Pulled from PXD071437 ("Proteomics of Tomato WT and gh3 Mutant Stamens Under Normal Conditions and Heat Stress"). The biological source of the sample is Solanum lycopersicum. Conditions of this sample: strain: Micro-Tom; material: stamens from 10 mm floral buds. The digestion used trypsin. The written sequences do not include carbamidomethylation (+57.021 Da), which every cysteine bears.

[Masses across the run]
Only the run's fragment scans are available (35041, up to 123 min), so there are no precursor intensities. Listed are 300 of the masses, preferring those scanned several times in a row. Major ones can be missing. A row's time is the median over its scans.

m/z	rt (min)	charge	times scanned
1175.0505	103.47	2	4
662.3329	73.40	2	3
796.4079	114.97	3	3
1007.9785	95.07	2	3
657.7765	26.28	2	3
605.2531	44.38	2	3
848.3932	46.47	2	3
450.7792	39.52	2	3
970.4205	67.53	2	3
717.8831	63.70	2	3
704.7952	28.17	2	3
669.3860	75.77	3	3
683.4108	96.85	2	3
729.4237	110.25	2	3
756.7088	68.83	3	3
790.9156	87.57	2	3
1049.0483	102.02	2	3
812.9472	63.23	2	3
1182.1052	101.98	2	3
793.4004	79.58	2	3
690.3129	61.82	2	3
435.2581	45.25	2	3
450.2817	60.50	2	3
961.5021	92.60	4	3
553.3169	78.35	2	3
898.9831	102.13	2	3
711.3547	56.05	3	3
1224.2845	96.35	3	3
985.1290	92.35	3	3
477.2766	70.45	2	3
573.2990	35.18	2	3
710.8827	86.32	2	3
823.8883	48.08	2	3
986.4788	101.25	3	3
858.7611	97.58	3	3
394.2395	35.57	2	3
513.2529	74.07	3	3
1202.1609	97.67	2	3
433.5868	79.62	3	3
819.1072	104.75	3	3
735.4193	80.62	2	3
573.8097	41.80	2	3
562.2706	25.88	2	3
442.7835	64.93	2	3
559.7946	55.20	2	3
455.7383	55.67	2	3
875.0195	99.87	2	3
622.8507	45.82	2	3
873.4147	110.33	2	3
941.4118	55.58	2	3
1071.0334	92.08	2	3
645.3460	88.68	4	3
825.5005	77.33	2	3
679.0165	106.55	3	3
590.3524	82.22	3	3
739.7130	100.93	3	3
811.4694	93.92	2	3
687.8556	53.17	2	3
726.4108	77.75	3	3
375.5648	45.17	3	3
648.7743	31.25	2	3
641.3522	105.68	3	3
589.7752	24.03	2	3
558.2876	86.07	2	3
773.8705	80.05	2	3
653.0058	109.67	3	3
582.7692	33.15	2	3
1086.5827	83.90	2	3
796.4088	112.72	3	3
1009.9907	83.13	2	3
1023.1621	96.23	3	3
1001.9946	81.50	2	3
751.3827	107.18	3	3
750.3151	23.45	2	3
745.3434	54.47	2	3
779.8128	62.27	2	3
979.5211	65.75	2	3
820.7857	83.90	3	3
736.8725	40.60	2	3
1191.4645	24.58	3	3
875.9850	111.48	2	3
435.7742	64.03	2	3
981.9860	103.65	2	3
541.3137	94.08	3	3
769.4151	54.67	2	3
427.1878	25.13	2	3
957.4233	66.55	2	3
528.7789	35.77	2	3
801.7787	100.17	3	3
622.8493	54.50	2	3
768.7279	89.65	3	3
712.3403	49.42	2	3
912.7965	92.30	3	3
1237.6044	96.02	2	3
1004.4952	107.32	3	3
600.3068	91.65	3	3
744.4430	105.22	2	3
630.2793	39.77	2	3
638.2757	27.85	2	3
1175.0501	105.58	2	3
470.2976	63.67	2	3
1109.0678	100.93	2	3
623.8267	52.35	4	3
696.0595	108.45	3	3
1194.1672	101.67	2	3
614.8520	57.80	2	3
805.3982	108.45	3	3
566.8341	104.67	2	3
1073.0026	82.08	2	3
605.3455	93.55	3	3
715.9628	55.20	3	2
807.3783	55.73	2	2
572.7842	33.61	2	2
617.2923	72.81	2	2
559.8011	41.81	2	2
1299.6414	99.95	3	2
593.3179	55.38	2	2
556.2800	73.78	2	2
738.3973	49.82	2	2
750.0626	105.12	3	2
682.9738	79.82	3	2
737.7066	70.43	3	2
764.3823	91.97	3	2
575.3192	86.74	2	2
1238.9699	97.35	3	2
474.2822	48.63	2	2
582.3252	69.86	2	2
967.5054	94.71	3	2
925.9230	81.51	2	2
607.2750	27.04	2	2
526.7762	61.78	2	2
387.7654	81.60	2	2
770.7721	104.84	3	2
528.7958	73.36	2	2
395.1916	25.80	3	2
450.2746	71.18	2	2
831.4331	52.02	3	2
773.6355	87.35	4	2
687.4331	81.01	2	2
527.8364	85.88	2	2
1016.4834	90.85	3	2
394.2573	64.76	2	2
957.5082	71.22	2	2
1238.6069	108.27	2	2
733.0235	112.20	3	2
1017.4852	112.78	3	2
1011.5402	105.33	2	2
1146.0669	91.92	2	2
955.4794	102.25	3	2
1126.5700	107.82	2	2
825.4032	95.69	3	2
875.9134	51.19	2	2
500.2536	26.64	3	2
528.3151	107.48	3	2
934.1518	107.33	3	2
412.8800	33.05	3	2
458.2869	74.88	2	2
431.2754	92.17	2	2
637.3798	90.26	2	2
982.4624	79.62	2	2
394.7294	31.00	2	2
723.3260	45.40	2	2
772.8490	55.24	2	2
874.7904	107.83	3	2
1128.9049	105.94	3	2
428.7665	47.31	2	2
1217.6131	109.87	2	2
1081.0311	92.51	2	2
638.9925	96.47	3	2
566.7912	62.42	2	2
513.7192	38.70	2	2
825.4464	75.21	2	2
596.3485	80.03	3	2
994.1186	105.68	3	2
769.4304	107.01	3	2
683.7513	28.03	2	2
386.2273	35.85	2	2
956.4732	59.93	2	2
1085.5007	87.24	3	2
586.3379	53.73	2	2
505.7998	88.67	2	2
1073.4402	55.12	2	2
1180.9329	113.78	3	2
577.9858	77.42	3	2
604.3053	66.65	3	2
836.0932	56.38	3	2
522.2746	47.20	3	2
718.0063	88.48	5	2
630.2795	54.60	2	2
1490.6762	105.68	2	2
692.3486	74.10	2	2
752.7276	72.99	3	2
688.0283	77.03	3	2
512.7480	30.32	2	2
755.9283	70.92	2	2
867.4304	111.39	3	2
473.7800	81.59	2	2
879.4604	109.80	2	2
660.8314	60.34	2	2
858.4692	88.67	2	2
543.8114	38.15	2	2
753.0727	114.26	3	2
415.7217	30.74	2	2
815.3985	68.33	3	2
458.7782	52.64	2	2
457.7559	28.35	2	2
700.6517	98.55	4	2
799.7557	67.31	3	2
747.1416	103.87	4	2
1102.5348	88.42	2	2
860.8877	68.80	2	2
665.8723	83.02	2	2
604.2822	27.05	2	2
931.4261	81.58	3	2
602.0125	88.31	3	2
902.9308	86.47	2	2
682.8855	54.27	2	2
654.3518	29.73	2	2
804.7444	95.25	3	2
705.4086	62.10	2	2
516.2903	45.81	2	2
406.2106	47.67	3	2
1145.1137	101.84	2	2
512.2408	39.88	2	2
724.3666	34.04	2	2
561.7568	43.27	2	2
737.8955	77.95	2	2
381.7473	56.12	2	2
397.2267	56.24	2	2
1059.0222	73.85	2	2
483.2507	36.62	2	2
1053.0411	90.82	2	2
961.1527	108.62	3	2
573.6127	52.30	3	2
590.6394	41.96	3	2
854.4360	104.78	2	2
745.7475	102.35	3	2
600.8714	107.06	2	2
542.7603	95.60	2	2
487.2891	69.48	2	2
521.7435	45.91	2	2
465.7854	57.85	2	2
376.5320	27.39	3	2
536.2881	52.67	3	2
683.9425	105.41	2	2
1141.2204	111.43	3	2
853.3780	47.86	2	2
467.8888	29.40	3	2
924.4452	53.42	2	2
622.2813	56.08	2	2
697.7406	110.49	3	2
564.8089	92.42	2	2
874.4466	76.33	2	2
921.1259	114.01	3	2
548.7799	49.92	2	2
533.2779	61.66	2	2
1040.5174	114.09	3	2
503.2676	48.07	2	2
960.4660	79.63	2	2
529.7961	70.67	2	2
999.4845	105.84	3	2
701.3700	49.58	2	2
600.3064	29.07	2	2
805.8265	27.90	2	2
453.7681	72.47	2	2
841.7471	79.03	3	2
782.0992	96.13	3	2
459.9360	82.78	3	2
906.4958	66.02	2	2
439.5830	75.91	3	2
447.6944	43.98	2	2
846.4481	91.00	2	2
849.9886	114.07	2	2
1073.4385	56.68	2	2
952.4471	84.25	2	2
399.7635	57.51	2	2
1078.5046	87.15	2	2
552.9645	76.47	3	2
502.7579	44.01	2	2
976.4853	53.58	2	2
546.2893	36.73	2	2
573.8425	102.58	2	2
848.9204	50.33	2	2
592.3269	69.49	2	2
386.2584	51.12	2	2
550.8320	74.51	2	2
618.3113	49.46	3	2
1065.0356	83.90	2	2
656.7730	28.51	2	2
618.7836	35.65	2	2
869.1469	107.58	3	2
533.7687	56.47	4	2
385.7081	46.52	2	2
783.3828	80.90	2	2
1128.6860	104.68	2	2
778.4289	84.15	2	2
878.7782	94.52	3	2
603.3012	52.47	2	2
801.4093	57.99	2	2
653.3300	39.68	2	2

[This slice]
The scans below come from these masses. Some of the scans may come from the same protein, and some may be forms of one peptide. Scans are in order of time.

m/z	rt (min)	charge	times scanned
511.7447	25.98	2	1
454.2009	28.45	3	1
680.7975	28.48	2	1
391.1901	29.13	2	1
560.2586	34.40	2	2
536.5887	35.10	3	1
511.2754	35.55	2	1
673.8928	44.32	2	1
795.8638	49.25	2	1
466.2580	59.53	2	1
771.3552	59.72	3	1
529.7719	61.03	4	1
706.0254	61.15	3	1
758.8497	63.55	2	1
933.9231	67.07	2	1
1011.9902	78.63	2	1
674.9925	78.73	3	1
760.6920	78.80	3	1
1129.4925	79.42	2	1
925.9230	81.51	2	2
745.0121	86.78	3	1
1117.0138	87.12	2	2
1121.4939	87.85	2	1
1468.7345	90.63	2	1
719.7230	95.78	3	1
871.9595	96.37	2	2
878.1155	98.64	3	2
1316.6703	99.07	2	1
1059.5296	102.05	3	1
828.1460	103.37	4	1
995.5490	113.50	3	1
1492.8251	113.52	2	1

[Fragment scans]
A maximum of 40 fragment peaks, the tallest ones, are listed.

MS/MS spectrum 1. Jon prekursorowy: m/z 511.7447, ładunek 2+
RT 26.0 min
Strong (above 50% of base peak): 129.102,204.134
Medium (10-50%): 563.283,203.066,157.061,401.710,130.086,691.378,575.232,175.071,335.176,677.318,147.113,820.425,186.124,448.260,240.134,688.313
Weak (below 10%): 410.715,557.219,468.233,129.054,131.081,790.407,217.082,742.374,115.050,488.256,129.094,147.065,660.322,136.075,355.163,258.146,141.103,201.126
Suggested sequence: SDEKDLMGK (prob. 0.99)
From: Elongation factor 2 (LOC101254320, A0A3Q7HMR2)
Labelled peaks:
129.102: y1-H2O
130.086: y1-NH3
147.113: y1
175.071: a2
186.124: y2-H2O
203.066: b2
204.134: y2
240.134: int. EK-H2O
258.146: int. EK
335.176: y3
401.710: y7-H2O++
410.715: y7++
448.260: y4
468.233: y8++
488.256: int. KDLM
557.219: b5-H2O
563.283: y5
575.232: b5
660.322: a6
688.313: b6
691.378: y6
820.425: y7

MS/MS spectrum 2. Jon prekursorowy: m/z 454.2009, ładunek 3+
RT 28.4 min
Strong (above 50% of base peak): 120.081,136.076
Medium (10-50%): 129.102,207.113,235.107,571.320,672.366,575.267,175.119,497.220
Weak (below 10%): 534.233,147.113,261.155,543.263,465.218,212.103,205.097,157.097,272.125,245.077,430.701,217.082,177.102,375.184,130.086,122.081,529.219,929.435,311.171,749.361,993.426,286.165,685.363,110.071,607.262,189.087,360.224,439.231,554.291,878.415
Suggested sequence: FGVDESKM[+15.9949]M[+15.9949]ER (prob. 0.90)
From: Elongation factor 2 (LOC101254320, A0A3Q7HMR2)
Labelled peaks:
120.081: imm F
175.119: y1
177.102: a2
205.097: b2
272.125: int. GVD
529.219: b9++
534.233: y4-CH4SO
575.267: y10-CH4SO++
607.262: y10++
749.361: y6-CH4SO
993.426: y8-CH4SO

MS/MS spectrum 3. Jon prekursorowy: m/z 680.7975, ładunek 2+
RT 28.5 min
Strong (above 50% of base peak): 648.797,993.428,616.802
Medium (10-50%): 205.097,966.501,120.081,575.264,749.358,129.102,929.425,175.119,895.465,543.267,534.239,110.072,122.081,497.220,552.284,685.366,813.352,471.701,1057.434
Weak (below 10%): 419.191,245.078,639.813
Suggested sequence: FGVDESKM[+15.9949]M[+15.9949]ER (prob. 0.99)
From: Elongation factor 2 (LOC101254320, A0A3Q7HMR2)
Labelled peaks:
120.081: imm F
175.119: y1
205.097: b2
419.191: b4
471.701: y7++
648.797: precursor-CH4SO++
749.358: y6-CH4SO
813.352: y6
993.428: y8-CH4SO
1057.434: b9

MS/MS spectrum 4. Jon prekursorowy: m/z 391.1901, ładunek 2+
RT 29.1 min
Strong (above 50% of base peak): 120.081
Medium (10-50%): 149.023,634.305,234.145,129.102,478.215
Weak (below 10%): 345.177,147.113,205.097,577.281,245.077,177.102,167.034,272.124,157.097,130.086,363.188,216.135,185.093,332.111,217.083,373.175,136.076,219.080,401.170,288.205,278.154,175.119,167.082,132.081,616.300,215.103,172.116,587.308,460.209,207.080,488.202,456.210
Suggested sequence: FGVDESK (prob. 0.99)
From: Elongation factor 2 (LOC101254320, A0A3Q7HMR2)
Labelled peaks:
120.081: imm F
129.102: y1-H2O
130.086: y1-NH3
147.113: y1
157.097: int. GV
177.102: a2
205.097: b2
215.103: int. VD
216.135: y2-H2O
217.083: int. ES
234.145: y2
245.077: int. DE
272.124: int. GVD
332.111: int. DES
345.177: y3-H2O
363.188: y3
401.170: int. GVDE
460.209: y4-H2O
478.215: y4
577.281: y5
616.300: y6-H2O
634.305: y6

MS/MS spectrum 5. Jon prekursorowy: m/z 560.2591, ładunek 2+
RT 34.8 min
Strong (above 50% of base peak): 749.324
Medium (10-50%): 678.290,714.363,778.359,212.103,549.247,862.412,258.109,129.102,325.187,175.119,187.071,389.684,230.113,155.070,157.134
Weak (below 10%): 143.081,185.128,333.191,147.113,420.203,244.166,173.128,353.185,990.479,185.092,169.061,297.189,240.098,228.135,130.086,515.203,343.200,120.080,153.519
Suggested sequence: EGALAEENMR (prob. 0.99)
From: Elongation factor 2 (LOC101254320, A0A3Q7HMR2)
Labelled peaks:
157.134: int. AL-CO
169.061: b2-H2O
175.119: y1
185.128: int. AL
187.071: b2
230.113: a3
240.098: b3-H2O
258.109: b3
353.185: b4-H2O
420.203: y3
549.247: y4
678.290: y5
749.324: y6
862.412: y7
990.479: y9

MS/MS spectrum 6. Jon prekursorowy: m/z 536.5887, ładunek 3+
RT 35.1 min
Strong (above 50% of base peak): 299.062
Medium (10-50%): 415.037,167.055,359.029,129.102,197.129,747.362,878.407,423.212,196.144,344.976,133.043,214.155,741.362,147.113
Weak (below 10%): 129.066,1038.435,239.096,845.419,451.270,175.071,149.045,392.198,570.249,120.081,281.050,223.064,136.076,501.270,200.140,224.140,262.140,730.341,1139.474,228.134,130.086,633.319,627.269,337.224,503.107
Suggested sequence: QIINTCMNDQKDK (prob. 0.99)
From: Elongation factor 2 (LOC101254320, A0A3Q7HMR2)
Labelled peaks:
129.102: y1-H2O
130.086: y1-NH3
133.043: imm C(cam)
147.113: y1
214.155: a2
224.140: b2-H2O
262.140: y2
337.224: b3-H2O
451.270: b4-H2O
501.270: y4-NH3
570.249: y9++
627.269: y10++
633.319: y5
747.362: y6
878.407: y7
1038.435: y8
1139.474: y9

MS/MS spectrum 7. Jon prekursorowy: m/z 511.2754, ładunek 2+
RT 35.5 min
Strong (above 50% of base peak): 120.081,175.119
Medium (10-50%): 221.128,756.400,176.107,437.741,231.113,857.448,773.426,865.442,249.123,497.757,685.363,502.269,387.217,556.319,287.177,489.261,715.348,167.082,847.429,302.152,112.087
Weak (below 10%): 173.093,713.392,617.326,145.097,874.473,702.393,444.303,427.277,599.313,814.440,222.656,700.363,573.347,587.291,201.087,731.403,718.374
Suggested sequence: FTAEELRR (prob. 0.99)
From: Elongation factor 2 (LOC101254320, A0A3Q7HMR2)
Labelled peaks:
112.087: imm R-NH3
120.081: imm F
145.097: int. TA-CO
173.093: int. TA
175.119: y1
201.087: int. AE
221.128: a2
231.113: b2-H2O
249.123: b2
287.177: y4++
302.152: b3-H2O
387.217: y6++
427.277: y3-NH3
437.741: y7++
444.303: y3
502.269: precursor-H2O++
556.319: y4-NH3
573.347: y4
685.363: y5-NH3
702.393: y5
756.400: y6-NH3
773.426: y6
847.429: b7
857.448: y7-NH3
874.473: y7

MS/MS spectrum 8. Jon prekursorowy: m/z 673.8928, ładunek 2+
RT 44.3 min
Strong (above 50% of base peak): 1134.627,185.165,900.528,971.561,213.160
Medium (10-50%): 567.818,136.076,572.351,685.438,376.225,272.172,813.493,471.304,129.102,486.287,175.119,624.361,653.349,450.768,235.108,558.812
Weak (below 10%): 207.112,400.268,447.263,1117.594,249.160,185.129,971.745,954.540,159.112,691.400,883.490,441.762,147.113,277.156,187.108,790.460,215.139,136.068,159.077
Suggested sequence: VIYASQLTAKPR (prob. 0.99)
From: Elongation factor 2 (LOC101254320, A0A3Q7HMR2)
Labelled peaks:
136.076: imm Y
159.077: int. AS
175.119: y1
185.165: a2
207.112: int. YA-CO
213.160: b2
215.139: int. LT
235.108: int. YA
249.160: int. IY-CO
272.172: y2
277.156: int. IY
376.225: b3
400.268: y3
441.762: y8-H2O++
447.263: b4
450.768: y8++
471.304: y4
486.287: y9++
558.812: y10-H2O++
567.818: y10++
572.351: y5
624.361: y11++
685.438: y6
813.493: y7
883.490: y8-NH3
900.528: y8
954.540: y9-NH3
971.561: y9
1117.594: y10-NH3
1134.627: y10

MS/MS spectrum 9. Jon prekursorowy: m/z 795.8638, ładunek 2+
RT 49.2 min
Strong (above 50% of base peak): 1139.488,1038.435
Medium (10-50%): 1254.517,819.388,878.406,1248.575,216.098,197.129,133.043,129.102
Against scan 6, the neutral mass is about 17.03 Da lighter. The peaks in common include scan 6's y7, y8 and y9.
Suggested sequence: [-17.0265]-QIINTCMNDQKDK (prob. 0.90)
From: Elongation factor 2 (LOC101254320, A0A3Q7HMR2)
Labelled peaks:
129.102: y1-H2O
133.043: imm C(cam)
197.129: a2
216.098: int. NT
878.406: y7
1038.435: y8
1139.488: y9

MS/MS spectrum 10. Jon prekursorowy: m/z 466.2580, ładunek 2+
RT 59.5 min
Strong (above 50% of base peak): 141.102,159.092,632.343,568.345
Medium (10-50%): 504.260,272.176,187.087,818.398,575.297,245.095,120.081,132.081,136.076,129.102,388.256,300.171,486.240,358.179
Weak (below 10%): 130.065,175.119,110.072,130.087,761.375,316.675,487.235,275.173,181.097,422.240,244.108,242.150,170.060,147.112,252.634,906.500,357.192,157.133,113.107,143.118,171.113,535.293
Suggested sequence: LWPM[+15.9949]LQK (prob. 0.98)
From: Elongation factor 2 (LOC101254320, A0A3Q7HMR2)
Labelled peaks:
129.102: y1-H2O
130.087: y1-NH3
147.112: y1
159.092: imm W
272.176: a2
275.173: y2
300.171: b2
316.675: y5++
358.179: int. PM[+15.9949]L
388.256: y3
486.240: int. PM[+15.9949]LQ
535.293: y4
568.345: y5-CH4SO
632.343: y5
Probable second peptide in the scan: LGWAPTMR [z=2] - b2 171.113, y1 175.119, b3 357.192, y4 504.260, y5 575.297, y6 761.375, y7 818.398

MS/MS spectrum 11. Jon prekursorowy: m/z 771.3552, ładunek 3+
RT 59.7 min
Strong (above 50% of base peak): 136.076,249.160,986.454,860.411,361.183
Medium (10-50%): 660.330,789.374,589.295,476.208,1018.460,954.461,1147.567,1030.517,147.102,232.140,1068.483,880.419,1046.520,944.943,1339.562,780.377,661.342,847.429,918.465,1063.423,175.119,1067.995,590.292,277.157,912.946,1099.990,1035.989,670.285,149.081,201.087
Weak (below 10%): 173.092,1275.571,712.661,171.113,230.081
Suggested sequence: LYM[+15.9949]EARPM[+15.9949]EEGLAEAIDEGR (prob. 0.99)
From: Elongation factor 2 (LOC101254320, A0A3Q7HMR2)
Labelled peaks:
136.076: imm Y
171.113: int. GL
173.092: int. EA-CO
175.119: y1
201.087: int. EA
232.140: y2
249.160: a2
277.157: b2
361.183: y3
476.208: y4
589.295: y5
660.330: y6
670.285: b11++
780.377: b6
789.374: y7
860.411: y8
880.419: y16++
912.946: y17-CH4SO++
944.943: y17++
986.454: y18-CH4SO++
1018.460: y18++
1030.517: y10
1067.995: y19-CH4SO++
1099.990: y19++
1275.571: b11-CH4SO
1339.562: b11

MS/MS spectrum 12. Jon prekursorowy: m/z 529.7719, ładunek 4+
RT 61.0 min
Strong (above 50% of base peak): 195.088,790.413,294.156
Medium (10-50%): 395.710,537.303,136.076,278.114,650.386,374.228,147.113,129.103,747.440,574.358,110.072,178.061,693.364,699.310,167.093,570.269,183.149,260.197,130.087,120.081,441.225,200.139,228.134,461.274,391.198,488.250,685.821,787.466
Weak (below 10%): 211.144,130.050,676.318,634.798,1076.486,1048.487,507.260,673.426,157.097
Suggested sequence: GHVFEEMQRPGTPLYNIK (prob. 0.99)
From: Elongation factor 2 (LOC101254320, A0A3Q7HMR2)
Labelled peaks:
110.072: imm H
120.081: imm F
129.103: y1-H2O
130.087: y1-NH3
136.076: imm Y
147.113: y1
167.093: a2
183.149: int. PL-CO
195.088: b2
200.139: int. NI-CO
211.144: int. PL
228.134: int. NI
260.197: y2
278.114: int. YN
294.156: b3
374.228: y6++
391.198: int. LYN
441.225: b4
488.250: int. PLYN
537.303: y4
570.269: b5
634.798: b11++
650.386: y5
676.318: b12-H2O++
699.310: b6
747.440: y6
Probable second peptide in the scan: GTLNVLGSVAK [z=2] - y5 461.274, y6 574.358, y7 673.426, y8 787.466

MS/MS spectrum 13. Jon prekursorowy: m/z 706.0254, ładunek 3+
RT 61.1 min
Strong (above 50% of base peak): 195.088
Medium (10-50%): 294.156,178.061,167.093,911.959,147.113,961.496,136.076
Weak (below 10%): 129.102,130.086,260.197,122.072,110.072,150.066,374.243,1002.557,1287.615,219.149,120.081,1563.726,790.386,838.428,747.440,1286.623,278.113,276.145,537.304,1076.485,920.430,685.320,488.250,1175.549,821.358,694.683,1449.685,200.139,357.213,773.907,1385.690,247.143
Same neutral mass as scan 12, at another charge and at about the same time. Recurring here: scan 12's b2, b3, y1, y2, y4 and y6.
Suggested sequence: GHVFEEMQRPGTPLYNIK (prob. 0.99)
From: Elongation factor 2 (LOC101254320, A0A3Q7HMR2)
Labelled peaks:
110.072: imm H
120.081: imm F
129.102: y1-H2O
130.086: y1-NH3
136.076: imm Y
147.113: y1
167.093: a2
195.088: b2
219.149: int. VF-CO
247.143: int. VF
260.197: y2
276.145: b3-H2O
278.113: int. YN
294.156: b3
357.213: y3-NH3
374.243: y3
488.250: int. PLYN
537.304: y4
685.320: b12++
747.440: y6
773.907: y13++
790.386: b14++
838.428: y14++
911.959: y15++
920.430: b16-NH3++
961.496: y16++
1002.557: y9

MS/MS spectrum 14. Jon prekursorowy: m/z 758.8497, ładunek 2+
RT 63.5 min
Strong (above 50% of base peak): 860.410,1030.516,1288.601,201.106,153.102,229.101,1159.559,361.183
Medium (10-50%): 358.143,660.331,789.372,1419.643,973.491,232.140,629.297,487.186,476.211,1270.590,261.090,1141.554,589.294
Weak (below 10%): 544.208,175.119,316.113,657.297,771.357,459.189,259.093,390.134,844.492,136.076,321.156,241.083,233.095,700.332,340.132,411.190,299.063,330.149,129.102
Against scan 11, this peptide measures about 795.36 Da lighter. The peaks in common include scan 11's y2, y3, y4, y5, y6, y7, y8 and y10. Moved by the same mass: scan 11's b11 to 544.208 (b5 here).
Suggested sequence: PMEEGLAEAIDEGR (prob. 0.99)
From: Elongation factor 2 (LOC101254320, A0A3Q7HMR2)
Labelled peaks:
175.119: y1
201.106: a2
229.101: b2
232.140: y2
233.095: int. ME-CO
241.083: int. EE-H2O
259.093: int. EE
261.090: int. ME
316.113: int. EEG
330.149: a3
340.132: b3-H2O
358.143: b3
361.183: y3
390.134: int. MEE
459.189: a4
476.211: y4
487.186: b4
544.208: b5
589.294: y5
629.297: a6
657.297: b6
660.331: y6
771.357: y7-H2O
789.372: y7
860.410: y8
973.491: y9
1030.516: y10
1141.554: y11-H2O
1159.559: y11
1270.590: y12-H2O
1288.601: y12
1419.643: y13

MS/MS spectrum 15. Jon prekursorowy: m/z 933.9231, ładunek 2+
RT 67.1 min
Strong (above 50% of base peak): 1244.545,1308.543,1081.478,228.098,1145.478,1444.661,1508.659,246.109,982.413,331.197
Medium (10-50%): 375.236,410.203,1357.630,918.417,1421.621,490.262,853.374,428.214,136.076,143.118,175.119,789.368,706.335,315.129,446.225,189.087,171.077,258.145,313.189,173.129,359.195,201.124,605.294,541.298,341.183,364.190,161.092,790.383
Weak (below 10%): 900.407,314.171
Suggested sequence: STGISLYYEM[+15.9949]TDDSLR (prob. 0.99)
From: Elongation factor 2 (LOC101254320, A0A3Q7HMR2)
Labelled peaks:
136.076: imm Y
161.092: a2
171.077: b2-H2O
173.129: int. IS-CO
175.119: y1
189.087: b2
201.124: int. IS
228.098: b3-H2O
246.109: b3
258.145: int. GIS
331.197: a4
341.183: b4-H2O
359.195: b4
364.190: int. SLY
375.236: y3
428.214: b5-H2O
446.225: b5
490.262: y4
541.298: b6-H2O
605.294: y5
706.335: y6
853.374: y7
918.417: y8-CH4SO
982.413: y8
1081.478: y9-CH4SO
1145.478: y9
1244.545: b11-H2O
1308.543: y10
1357.630: y11-CH4SO
1421.621: y11
1444.661: y12-CH4SO
1508.659: y12

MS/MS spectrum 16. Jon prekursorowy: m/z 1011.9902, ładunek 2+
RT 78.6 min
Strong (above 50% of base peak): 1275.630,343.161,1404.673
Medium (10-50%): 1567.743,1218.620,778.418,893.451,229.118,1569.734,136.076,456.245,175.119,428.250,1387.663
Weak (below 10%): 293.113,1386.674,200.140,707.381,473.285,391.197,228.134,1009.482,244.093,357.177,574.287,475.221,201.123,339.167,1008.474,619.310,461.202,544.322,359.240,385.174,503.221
Suggested sequence: VENLYEGPLDDAYANAIR (prob. 0.99)
From: Elongation factor 2 (LOC101254320, A0A3Q7HMR2)
Labelled peaks:
136.076: imm Y
175.119: y1
200.140: int. NL-CO
201.123: a2
228.134: int. NL
229.118: b2
244.093: int. EN
293.113: int. YE
339.167: int. ENL-H2O
343.161: b3
357.177: int. ENL
359.240: y3
391.197: int. NLY
428.250: a4
456.245: b4
473.285: y4
544.322: y5
619.310: b5
707.381: y6
778.418: y7
893.451: y8
1008.474: y9
1009.482: y9 13C
1218.620: y11
1275.630: y12
1386.674: y13-H2O
1387.663: y13-NH3
1404.673: y13
1567.743: y14

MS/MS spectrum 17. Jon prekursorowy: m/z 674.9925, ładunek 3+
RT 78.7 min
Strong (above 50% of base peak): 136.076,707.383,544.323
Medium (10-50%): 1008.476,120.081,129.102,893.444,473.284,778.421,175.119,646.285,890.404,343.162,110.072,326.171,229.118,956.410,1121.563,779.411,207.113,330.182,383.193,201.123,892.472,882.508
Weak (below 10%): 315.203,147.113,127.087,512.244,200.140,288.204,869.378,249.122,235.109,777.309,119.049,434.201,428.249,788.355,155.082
The same neutral mass as scan 16, at another charge and at about the same time. Shared peaks include scan 16's b3, y1, y4, y5, y6, y7, y8 and y9.
Suggested sequence: VENLYEGPLDDAYANAIR (prob. 0.90)
From: Elongation factor 2 (LOC101254320, A0A3Q7HMR2)
Labelled peaks:
127.087: int. GP-CO
136.076: imm Y
155.082: int. GP
175.119: y1
201.123: a2
207.113: int. AY-CO
229.118: b2
235.109: int. AY
288.204: y2
326.171: int. PLD
343.162: b3
383.193: int. GPLD
473.284: y4
544.323: y5
707.383: y6
778.421: y7
788.355: b7-NH3
893.444: y8
1008.476: y9
1121.563: y10

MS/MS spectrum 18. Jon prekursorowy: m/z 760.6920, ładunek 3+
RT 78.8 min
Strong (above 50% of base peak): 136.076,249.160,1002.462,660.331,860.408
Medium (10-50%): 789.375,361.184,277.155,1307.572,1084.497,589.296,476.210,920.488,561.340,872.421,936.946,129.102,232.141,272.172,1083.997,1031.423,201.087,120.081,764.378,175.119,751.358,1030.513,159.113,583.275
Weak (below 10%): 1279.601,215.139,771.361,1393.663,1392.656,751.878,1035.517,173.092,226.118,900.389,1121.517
Against scan 11, the neutral mass is about 31.99 Da lighter. The peaks in common include scan 11's y2, y3, y4, y5, y6, y7, y8 and y10. Shifted by that mass, divided by the ion's charge: that scan's b11 to 1307.572, y18++ to 1002.462, y19++ to 1083.997.
Suggested sequence: LYMEARPMEEGLAEAIDEGR (prob. 0.99)
From: Elongation factor 2 (LOC101254320, A0A3Q7HMR2)
Labelled peaks:
136.076: imm Y
173.092: int. EA-CO
175.119: y1
201.087: int. EA
232.141: y2
249.160: a2
277.155: b2
361.184: y3
476.210: y4
589.296: y5
660.331: y6
764.378: b6
771.361: y7-H2O
789.375: y7
860.408: y8
872.421: y16++
936.946: y17++
1002.462: y18++
1030.513: y10
1083.997: y19++
1084.497: y19++ 13C
1121.517: b9
1307.572: b11

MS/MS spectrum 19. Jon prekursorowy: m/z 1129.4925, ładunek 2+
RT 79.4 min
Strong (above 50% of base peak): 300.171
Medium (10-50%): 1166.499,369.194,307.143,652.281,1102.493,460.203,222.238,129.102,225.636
Suggested sequence: IWCFGPETTGPNM[+15.9949]VVDMCK (prob. 0.85) or other (prob. 0.15)
From: Elongation factor 2 (LOC101254320, A0A3Q7HMR2)
Labelled peaks:
129.102: y1-H2O
300.171: b2
307.143: y2
460.203: b3
652.281: y5
1166.499: y10

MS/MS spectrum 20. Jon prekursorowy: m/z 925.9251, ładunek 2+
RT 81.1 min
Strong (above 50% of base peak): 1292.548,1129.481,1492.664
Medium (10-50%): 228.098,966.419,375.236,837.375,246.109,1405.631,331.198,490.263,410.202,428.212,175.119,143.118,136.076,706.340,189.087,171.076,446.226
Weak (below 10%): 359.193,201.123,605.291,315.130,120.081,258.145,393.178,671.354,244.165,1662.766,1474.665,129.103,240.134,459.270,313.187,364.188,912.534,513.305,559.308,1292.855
Compared with scan 15, this peptide measures about 16.00 Da lighter. Recurring here: that scan's b3, b4, b5, y1, y3, y4, y5 and y6. Moved by the same mass: that scan's y7 to 837.375, y8 to 966.419, y9 to 1129.481, y10 to 1292.548, y11 to 1405.631.
Suggested sequence: STGISLYYEMTDDSLR (prob. 0.99)
From: Elongation factor 2 (LOC101254320, A0A3Q7HMR2)
Labelled peaks:
136.076: imm Y
171.076: b2-H2O
175.119: y1
189.087: b2
201.123: int. IS
228.098: b3-H2O
240.134: int. GIS-H2O
246.109: b3
258.145: int. GIS
331.198: a4
359.193: b4
364.188: int. SLY
375.236: y3
428.212: b5-H2O
446.226: b5
490.263: y4
559.308: b6
605.291: y5
706.340: y6
837.375: y7
966.419: y8
1129.481: y9
1292.548: y10
1405.631: y11
1474.665: y12-H2O
1492.664: y12
1662.766: y14

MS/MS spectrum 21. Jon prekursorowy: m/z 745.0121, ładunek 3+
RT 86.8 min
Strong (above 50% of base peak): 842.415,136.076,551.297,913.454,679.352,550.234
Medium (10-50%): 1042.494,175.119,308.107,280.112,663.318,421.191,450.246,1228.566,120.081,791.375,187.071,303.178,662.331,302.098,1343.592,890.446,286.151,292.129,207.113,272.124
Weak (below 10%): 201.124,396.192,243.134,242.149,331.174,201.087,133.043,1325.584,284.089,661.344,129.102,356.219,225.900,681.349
Suggested sequence: CFLELQVDGEEAYQTFQR (prob. 0.99)
From: Elongation factor 2 (LOC101254320, A0A3Q7HMR2)
Labelled peaks:
120.081: imm F
133.043: a1
136.076: imm Y
175.119: y1
187.071: int. GE
201.087: int. EA
242.149: int. LQ
243.134: int. LE
272.124: int. VDG
280.112: a2
284.089: int. DGE-H2O
286.151: y2-NH3
292.129: int. YQ
302.098: int. DGE
303.178: y2
308.107: b2
331.174: y5-H2O++
356.219: int. LEL
421.191: b3
450.246: y3
550.234: b4
551.297: y4
661.344: y5-H2O
662.331: y5-NH3
663.318: b5
679.352: y5
791.375: b6
842.415: y6
890.446: b7
913.454: y7
1042.494: y8
1228.566: y10
1325.584: y11-H2O
1343.592: y11

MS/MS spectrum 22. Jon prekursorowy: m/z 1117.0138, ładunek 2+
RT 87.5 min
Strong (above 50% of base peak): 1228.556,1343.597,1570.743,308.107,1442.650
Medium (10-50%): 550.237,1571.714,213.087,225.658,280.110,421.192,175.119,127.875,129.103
The same neutral mass as scan 21, in a different charge state. Recurring here: that scan's b2, b3, b4, y1, y10 and y11.
Suggested sequence: CFLELQVDGEEAYQTFQR (prob. 0.90)
From: Elongation factor 2 (LOC101254320, A0A3Q7HMR2)
Labelled peaks:
175.119: y1
280.110: a2
308.107: b2
421.192: b3
550.237: b4
1228.556: y10
1343.597: y11
1442.650: y12
1570.743: y13

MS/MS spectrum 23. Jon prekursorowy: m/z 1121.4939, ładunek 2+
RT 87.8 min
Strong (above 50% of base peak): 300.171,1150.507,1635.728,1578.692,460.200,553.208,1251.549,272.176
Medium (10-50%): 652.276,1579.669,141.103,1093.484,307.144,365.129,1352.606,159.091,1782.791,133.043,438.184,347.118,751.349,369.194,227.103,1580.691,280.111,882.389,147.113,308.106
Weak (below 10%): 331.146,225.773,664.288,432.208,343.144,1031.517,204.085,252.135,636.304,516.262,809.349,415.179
Relative to scan 19, the neutral mass is about 16.00 Da lighter. The peaks in common include scan 19's b2, b3, y2 and y5. Shifted by that mass: that scan's y10 to 1150.507.
Suggested sequence: IWCFGPETTGPNMVVDMCK (prob. 0.99)
From: Elongation factor 2 (LOC101254320, A0A3Q7HMR2)
Labelled peaks:
133.043: imm C(cam)
147.113: y1
159.091: imm W
227.103: int. PE
272.176: a2
280.111: int. CF-CO
300.171: b2
307.144: y2
308.106: int. CF
343.144: int. PNM
347.118: int. WC
365.129: int. CFG
432.208: a3
438.184: y3
460.200: b3
553.208: y4
652.276: y5
664.288: b5
751.349: y6
809.349: y15-H2O++
882.389: y7
1093.484: y9
1150.507: y10
1251.549: y11
1352.606: y12
1578.692: y14
1635.728: y15
1782.791: y16

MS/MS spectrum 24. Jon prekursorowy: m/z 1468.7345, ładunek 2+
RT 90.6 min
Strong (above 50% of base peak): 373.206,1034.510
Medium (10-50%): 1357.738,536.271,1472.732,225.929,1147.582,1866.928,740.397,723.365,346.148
Suggested sequence: VIENANVIM[+15.9949]ATYEDPLLGDVQVYPEK (prob. 0.60) or other (prob. 0.40)
From: Elongation factor 2 (LOC101254320, A0A3Q7HMR2), if the peptide is right
Labelled peaks:
373.206: y3
536.271: y4
723.365: b7-NH3
740.397: b7
1034.510: y9
1147.582: y10
1357.738: y12

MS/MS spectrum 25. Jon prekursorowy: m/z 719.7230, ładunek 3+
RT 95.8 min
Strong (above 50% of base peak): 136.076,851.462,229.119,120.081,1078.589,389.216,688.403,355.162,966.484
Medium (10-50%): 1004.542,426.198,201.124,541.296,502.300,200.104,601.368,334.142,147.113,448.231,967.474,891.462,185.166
Suggested sequence: VEIQAPEQALGGIYSVLNQK (prob. 0.99)
From: Elongation factor 2 (LOC101254320, A0A3Q7HMR2)
Labelled peaks:
136.076: imm Y
147.113: y1
200.104: int. QA
201.124: a2
229.119: b2
355.162: int. PEQ
389.216: y3
426.198: int. QAPE
502.300: y4
541.296: b5
601.368: y5
688.403: y6
851.462: y7
966.484: b9
1004.542: y9-NH3
1078.589: y10

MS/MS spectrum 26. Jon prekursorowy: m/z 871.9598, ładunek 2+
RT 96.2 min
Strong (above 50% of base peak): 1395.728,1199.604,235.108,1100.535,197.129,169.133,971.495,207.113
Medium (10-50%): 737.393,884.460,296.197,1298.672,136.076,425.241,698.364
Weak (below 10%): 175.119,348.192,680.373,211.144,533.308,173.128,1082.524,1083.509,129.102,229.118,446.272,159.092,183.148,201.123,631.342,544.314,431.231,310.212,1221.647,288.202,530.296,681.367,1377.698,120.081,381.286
Suggested sequence: AYLPVVESFGFSGTLR (prob. 0.99)
From: Elongation factor 2 (LOC101254320, A0A3Q7HMR2)
Labelled peaks:
120.081: imm F
136.076: imm Y
169.133: int. PV-CO
175.119: y1
183.148: int. LP-CO
197.129: int. PV
201.123: int. VE-CO
207.113: a2
211.144: int. LP
229.118: int. VE
235.108: b2
288.202: y2
296.197: int. PVV
310.212: int. LPV
348.192: b3
425.241: int. PVVE
446.272: y4
533.308: y5
544.314: b5
680.373: y6
698.364: y13++
737.393: y7
884.460: y8
971.495: y9
1082.524: y10-H2O
1083.509: y10-NH3
1100.535: y10
1199.604: y11
1298.672: y12
1395.728: y13

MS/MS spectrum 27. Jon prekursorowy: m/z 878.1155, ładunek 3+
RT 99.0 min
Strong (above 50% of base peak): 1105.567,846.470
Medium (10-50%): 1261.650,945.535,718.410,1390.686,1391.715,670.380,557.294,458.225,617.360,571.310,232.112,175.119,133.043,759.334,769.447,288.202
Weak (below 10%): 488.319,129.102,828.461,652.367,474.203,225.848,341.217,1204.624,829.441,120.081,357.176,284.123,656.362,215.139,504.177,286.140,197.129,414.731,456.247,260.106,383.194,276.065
Suggested sequence: ITDGALVVVDCVEGVCVQTETVLR (prob. 0.99)
From: Elongation factor 2 (LOC101254320, A0A3Q7HMR2)
Labelled peaks:
133.043: imm C(cam)
175.119: y1
197.129: b2-H2O
215.139: b2
232.112: int. CV-CO
260.106: int. CV
276.065: int. DC
286.140: int. VEG
288.202: y2
341.217: int. GALV
357.176: int. DGAL
414.731: y7-H2O++
458.225: b5
474.203: int. VVDC
488.319: y4
504.177: int. DCVE
571.310: b6
617.360: y5
652.367: b7-H2O
670.380: b7
718.410: y6
769.447: b8
828.461: y7-H2O
829.441: y7-NH3
846.470: y7
945.535: y8
1105.567: y9
1204.624: y10
1261.650: y11
1390.686: y12

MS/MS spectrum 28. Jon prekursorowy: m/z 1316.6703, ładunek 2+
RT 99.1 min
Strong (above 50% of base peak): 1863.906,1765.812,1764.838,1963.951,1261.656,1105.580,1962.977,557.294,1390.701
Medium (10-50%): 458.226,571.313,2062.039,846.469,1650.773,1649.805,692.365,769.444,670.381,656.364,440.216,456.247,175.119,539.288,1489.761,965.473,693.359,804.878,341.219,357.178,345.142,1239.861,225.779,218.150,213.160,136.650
Same neutral mass as scan 27, at another charge and at about the same time. The peaks in common include that scan's b6, b7, b8, y1, y7, y9, y11 and y12.
Suggested sequence: ITDGALVVVDCVEGVCVQTETVLR (prob. 0.99)
From: Elongation factor 2 (LOC101254320, A0A3Q7HMR2)
Labelled peaks:
175.119: y1
213.160: int. LV
341.219: int. GALV
345.142: int. TDGA
357.178: int. DGAL
440.216: b5-H2O
458.226: b5
571.313: b6
670.381: b7
769.444: b8
846.469: y7
1105.580: y9
1261.656: y11
1390.701: y12
1489.761: y13
1649.805: y14
1764.838: y15
1863.906: y16
1962.977: y17
2062.039: y18

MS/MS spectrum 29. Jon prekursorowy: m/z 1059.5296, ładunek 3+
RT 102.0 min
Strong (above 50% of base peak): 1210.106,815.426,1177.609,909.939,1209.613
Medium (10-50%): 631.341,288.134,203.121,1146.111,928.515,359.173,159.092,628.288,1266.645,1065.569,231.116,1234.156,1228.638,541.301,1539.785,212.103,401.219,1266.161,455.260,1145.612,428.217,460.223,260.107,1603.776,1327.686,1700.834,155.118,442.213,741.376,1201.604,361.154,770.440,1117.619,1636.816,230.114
Suggested sequence: VMQTWLPASTALLEM[+15.9949]M[+15.9949]IYHLPSPSTAQK (prob. 0.90)
From: Elongation factor 2 (LOC101254320, A0A3Q7HMR2)
Labelled peaks:
159.092: imm W
203.121: a2
212.103: int. QT-H2O
230.114: int. QT
231.116: b2
260.107: int. MQ
288.134: int. TW
359.173: b3
361.154: int. MQT
401.219: int. TWL
428.217: int. PASTA
442.213: b4-H2O
460.223: b4
541.301: int. PASTAL
628.288: b5-H2O
631.341: y6
741.376: b6-H2O
815.426: y8
928.515: y9
1065.569: y10
1177.609: y22-CH4SO++
1209.613: y22++
1210.106: y22++ 13C
1228.638: y11
1234.156: y23-CH4SO++
1266.161: y23++
1700.834: y15-CH4SO

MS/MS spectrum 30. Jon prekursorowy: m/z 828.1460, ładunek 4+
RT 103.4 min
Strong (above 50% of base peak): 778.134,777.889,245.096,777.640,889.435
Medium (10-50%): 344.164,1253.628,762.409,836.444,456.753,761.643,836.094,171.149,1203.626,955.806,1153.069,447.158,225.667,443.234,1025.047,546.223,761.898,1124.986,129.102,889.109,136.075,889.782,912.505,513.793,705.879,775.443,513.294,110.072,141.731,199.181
Suggested sequence: SDPM[+15.9949]VVCSIEESGEHIIAGAGELHLEICLK (prob. 0.90)
From: Elongation factor 2 (LOC101254320, A0A3Q7HMR2)
Labelled peaks:
110.072: imm H
129.102: y1-H2O
447.158: b4
456.753: y7++
513.294: y8++
513.793: y8++ 13C
546.223: b5
705.879: y13++
762.409: y14++
775.443: y6
777.640: y28++++
777.889: y28++++ 13C
778.134: y28++++ 13C2
889.109: y24+++
912.505: y7
1153.069: y21++

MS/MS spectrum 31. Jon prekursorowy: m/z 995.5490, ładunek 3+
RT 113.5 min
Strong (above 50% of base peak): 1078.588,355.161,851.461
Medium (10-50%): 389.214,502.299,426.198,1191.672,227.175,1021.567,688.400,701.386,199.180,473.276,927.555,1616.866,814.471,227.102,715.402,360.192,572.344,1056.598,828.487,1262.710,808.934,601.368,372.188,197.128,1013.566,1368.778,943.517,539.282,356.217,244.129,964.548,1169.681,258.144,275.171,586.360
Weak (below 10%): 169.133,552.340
Against scan 25, the neutral mass is about 827.48 Da heavier. The peaks in common include scan 25's y3, y4, y5, y6, y7 and y10. Shifted by that mass: scan 25's b2 to 1056.598 (b9 here), b5 to 1368.778 (b12 here).
Suggested sequence: LLEPVYLVEIQAPEQALGGIYSVLNQK (prob. 0.99)
From: Elongation factor 2 (LOC101254320, A0A3Q7HMR2)
Labelled peaks:
169.133: int. PV-CO
197.128: int. PV
199.180: a2
227.102: int. EP
227.175: b2
258.144: y2-NH3
275.171: y2
355.161: int. PEQ
356.217: b3
360.192: int. PVY
372.188: y3-NH3
389.214: y3
426.198: int. QAPE
473.276: int. PVYL
502.299: y4
539.282: int. PEQAL
552.340: b5
572.344: int. PVYLV
601.368: y5
688.400: y6
701.386: int. PVYLVE
715.402: b6
808.934: y15++
828.487: b7
851.461: y7
927.555: b8
964.548: y8
1021.567: y9
1056.598: b9
1078.588: y10
1169.681: b10
1191.672: y11
1262.710: y12
1368.778: b12
1616.866: y15

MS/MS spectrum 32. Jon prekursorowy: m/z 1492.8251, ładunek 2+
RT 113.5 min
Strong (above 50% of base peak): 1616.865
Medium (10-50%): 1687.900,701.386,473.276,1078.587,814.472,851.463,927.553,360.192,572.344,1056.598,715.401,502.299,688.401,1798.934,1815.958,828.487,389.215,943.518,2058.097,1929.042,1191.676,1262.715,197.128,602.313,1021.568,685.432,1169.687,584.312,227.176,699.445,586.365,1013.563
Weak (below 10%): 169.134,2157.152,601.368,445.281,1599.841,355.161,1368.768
Same neutral mass as scan 31, in a different charge state and at about the same time. Recurring here: scan 31's y5, y6, y7, y9, y10, y11, y12 and y15.
Suggested sequence: LLEPVYLVEIQAPEQALGGIYSVLNQK (prob. 0.99)
From: Elongation factor 2 (LOC101254320, A0A3Q7HMR2)
Labelled peaks:
169.134: int. PV-CO
197.128: int. PV
227.176: b2
355.161: int. PEQ
360.192: int. PVY
389.215: y3
473.276: int. PVYL
502.299: y4
572.344: int. PVYLV
601.368: y5
688.401: y6
701.386: int. PVYLVE
715.401: b6
828.487: b7
851.463: y7
927.553: b8
1021.568: y9
1056.598: b9
1078.587: y10
1169.687: b10
1191.676: y11
1262.715: y12
1368.768: b12
1599.841: y15-NH3
1616.865: y15
1687.900: y16
1798.934: y17-NH3
1815.958: y17
1929.042: y18
2058.097: y19
2157.152: y20

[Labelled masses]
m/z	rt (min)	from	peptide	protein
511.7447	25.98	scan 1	SDEKDLMGK	Elongation factor 2 (A0A3Q7HMR2)
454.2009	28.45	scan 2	FGVDESKM[+15.9949]M[+15.9949]ER	Elongation factor 2 (A0A3Q7HMR2)
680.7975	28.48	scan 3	FGVDESKM[+15.9949]M[+15.9949]ER	Elongation factor 2 (A0A3Q7HMR2)
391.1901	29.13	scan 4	FGVDESK	Elongation factor 2 (A0A3Q7HMR2)
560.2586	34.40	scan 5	EGALAEENMR	Elongation factor 2 (A0A3Q7HMR2)
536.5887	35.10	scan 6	QIINTCMNDQKDK	Elongation factor 2 (A0A3Q7HMR2)
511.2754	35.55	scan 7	FTAEELRR	Elongation factor 2 (A0A3Q7HMR2)
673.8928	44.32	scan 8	VIYASQLTAKPR	Elongation factor 2 (A0A3Q7HMR2)
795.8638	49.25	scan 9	[-17.0265]-QIINTCMNDQKDK	Elongation factor 2 (A0A3Q7HMR2)
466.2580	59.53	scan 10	LWPM[+15.9949]LQK	Elongation factor 2 (A0A3Q7HMR2)
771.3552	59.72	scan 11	LYM[+15.9949]EARPM[+15.9949]EEGLAEAIDEGR	Elongation factor 2 (A0A3Q7HMR2)
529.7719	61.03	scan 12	GHVFEEMQRPGTPLYNIK	Elongation factor 2 (A0A3Q7HMR2)
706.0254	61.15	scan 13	GHVFEEMQRPGTPLYNIK	Elongation factor 2 (A0A3Q7HMR2)
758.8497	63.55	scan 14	PMEEGLAEAIDEGR	Elongation factor 2 (A0A3Q7HMR2)
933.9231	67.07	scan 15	STGISLYYEM[+15.9949]TDDSLR	Elongation factor 2 (A0A3Q7HMR2)
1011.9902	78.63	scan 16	VENLYEGPLDDAYANAIR	Elongation factor 2 (A0A3Q7HMR2)
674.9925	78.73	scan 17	VENLYEGPLDDAYANAIR	Elongation factor 2 (A0A3Q7HMR2)
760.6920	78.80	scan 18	LYMEARPMEEGLAEAIDEGR	Elongation factor 2 (A0A3Q7HMR2)
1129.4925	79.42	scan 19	IWCFGPETTGPNM[+15.9949]VVDMCK	Elongation factor 2 (A0A3Q7HMR2)
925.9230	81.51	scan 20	STGISLYYEMTDDSLR	Elongation factor 2 (A0A3Q7HMR2)
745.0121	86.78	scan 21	CFLELQVDGEEAYQTFQR	Elongation factor 2 (A0A3Q7HMR2)
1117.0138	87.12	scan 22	CFLELQVDGEEAYQTFQR	Elongation factor 2 (A0A3Q7HMR2)
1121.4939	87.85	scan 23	IWCFGPETTGPNMVVDMCK	Elongation factor 2 (A0A3Q7HMR2)
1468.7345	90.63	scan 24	VIENANVIM[+15.9949]ATYEDPLLGDVQVYPEK (uncertain)	Elongation factor 2 (A0A3Q7HMR2), if the peptide is right
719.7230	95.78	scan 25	VEIQAPEQALGGIYSVLNQK	Elongation factor 2 (A0A3Q7HMR2)
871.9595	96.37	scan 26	AYLPVVESFGFSGTLR	Elongation factor 2 (A0A3Q7HMR2)
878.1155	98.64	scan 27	ITDGALVVVDCVEGVCVQTETVLR	Elongation factor 2 (A0A3Q7HMR2)
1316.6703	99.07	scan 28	ITDGALVVVDCVEGVCVQTETVLR	Elongation factor 2 (A0A3Q7HMR2)
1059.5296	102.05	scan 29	VMQTWLPASTALLEM[+15.9949]M[+15.9949]IYHLPSPSTAQK	Elongation factor 2 (A0A3Q7HMR2)
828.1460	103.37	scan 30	SDPM[+15.9949]VVCSIEESGEHIIAGAGELHLEICLK	Elongation factor 2 (A0A3Q7HMR2)
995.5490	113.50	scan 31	LLEPVYLVEIQAPEQALGGIYSVLNQK	Elongation factor 2 (A0A3Q7HMR2)
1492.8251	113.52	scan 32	LLEPVYLVEIQAPEQALGGIYSVLNQK	Elongation factor 2 (A0A3Q7HMR2)

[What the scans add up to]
- Scans 1, 2, 3, 4, 5, 6, 7, 8, 9, 10, 11, 12, 13, 14, 15, 16, 17, 18, 19, 20, 21, 22, 23, 25, 26, 27, 28, 29, 30, 31 and 32: 21 peptides of Elongation factor 2 (LOC101254320, A0A3Q7HMR2). These scans cover residues 4-11, 72-87, 121-144, 163-180, 233-243, 281-300, 307-315, 321-348, 351-368, 514-543, 587-606, 634-652, 674-683, 713-751 and 753-786 of its 843 residues. Scan 24 may belong here too.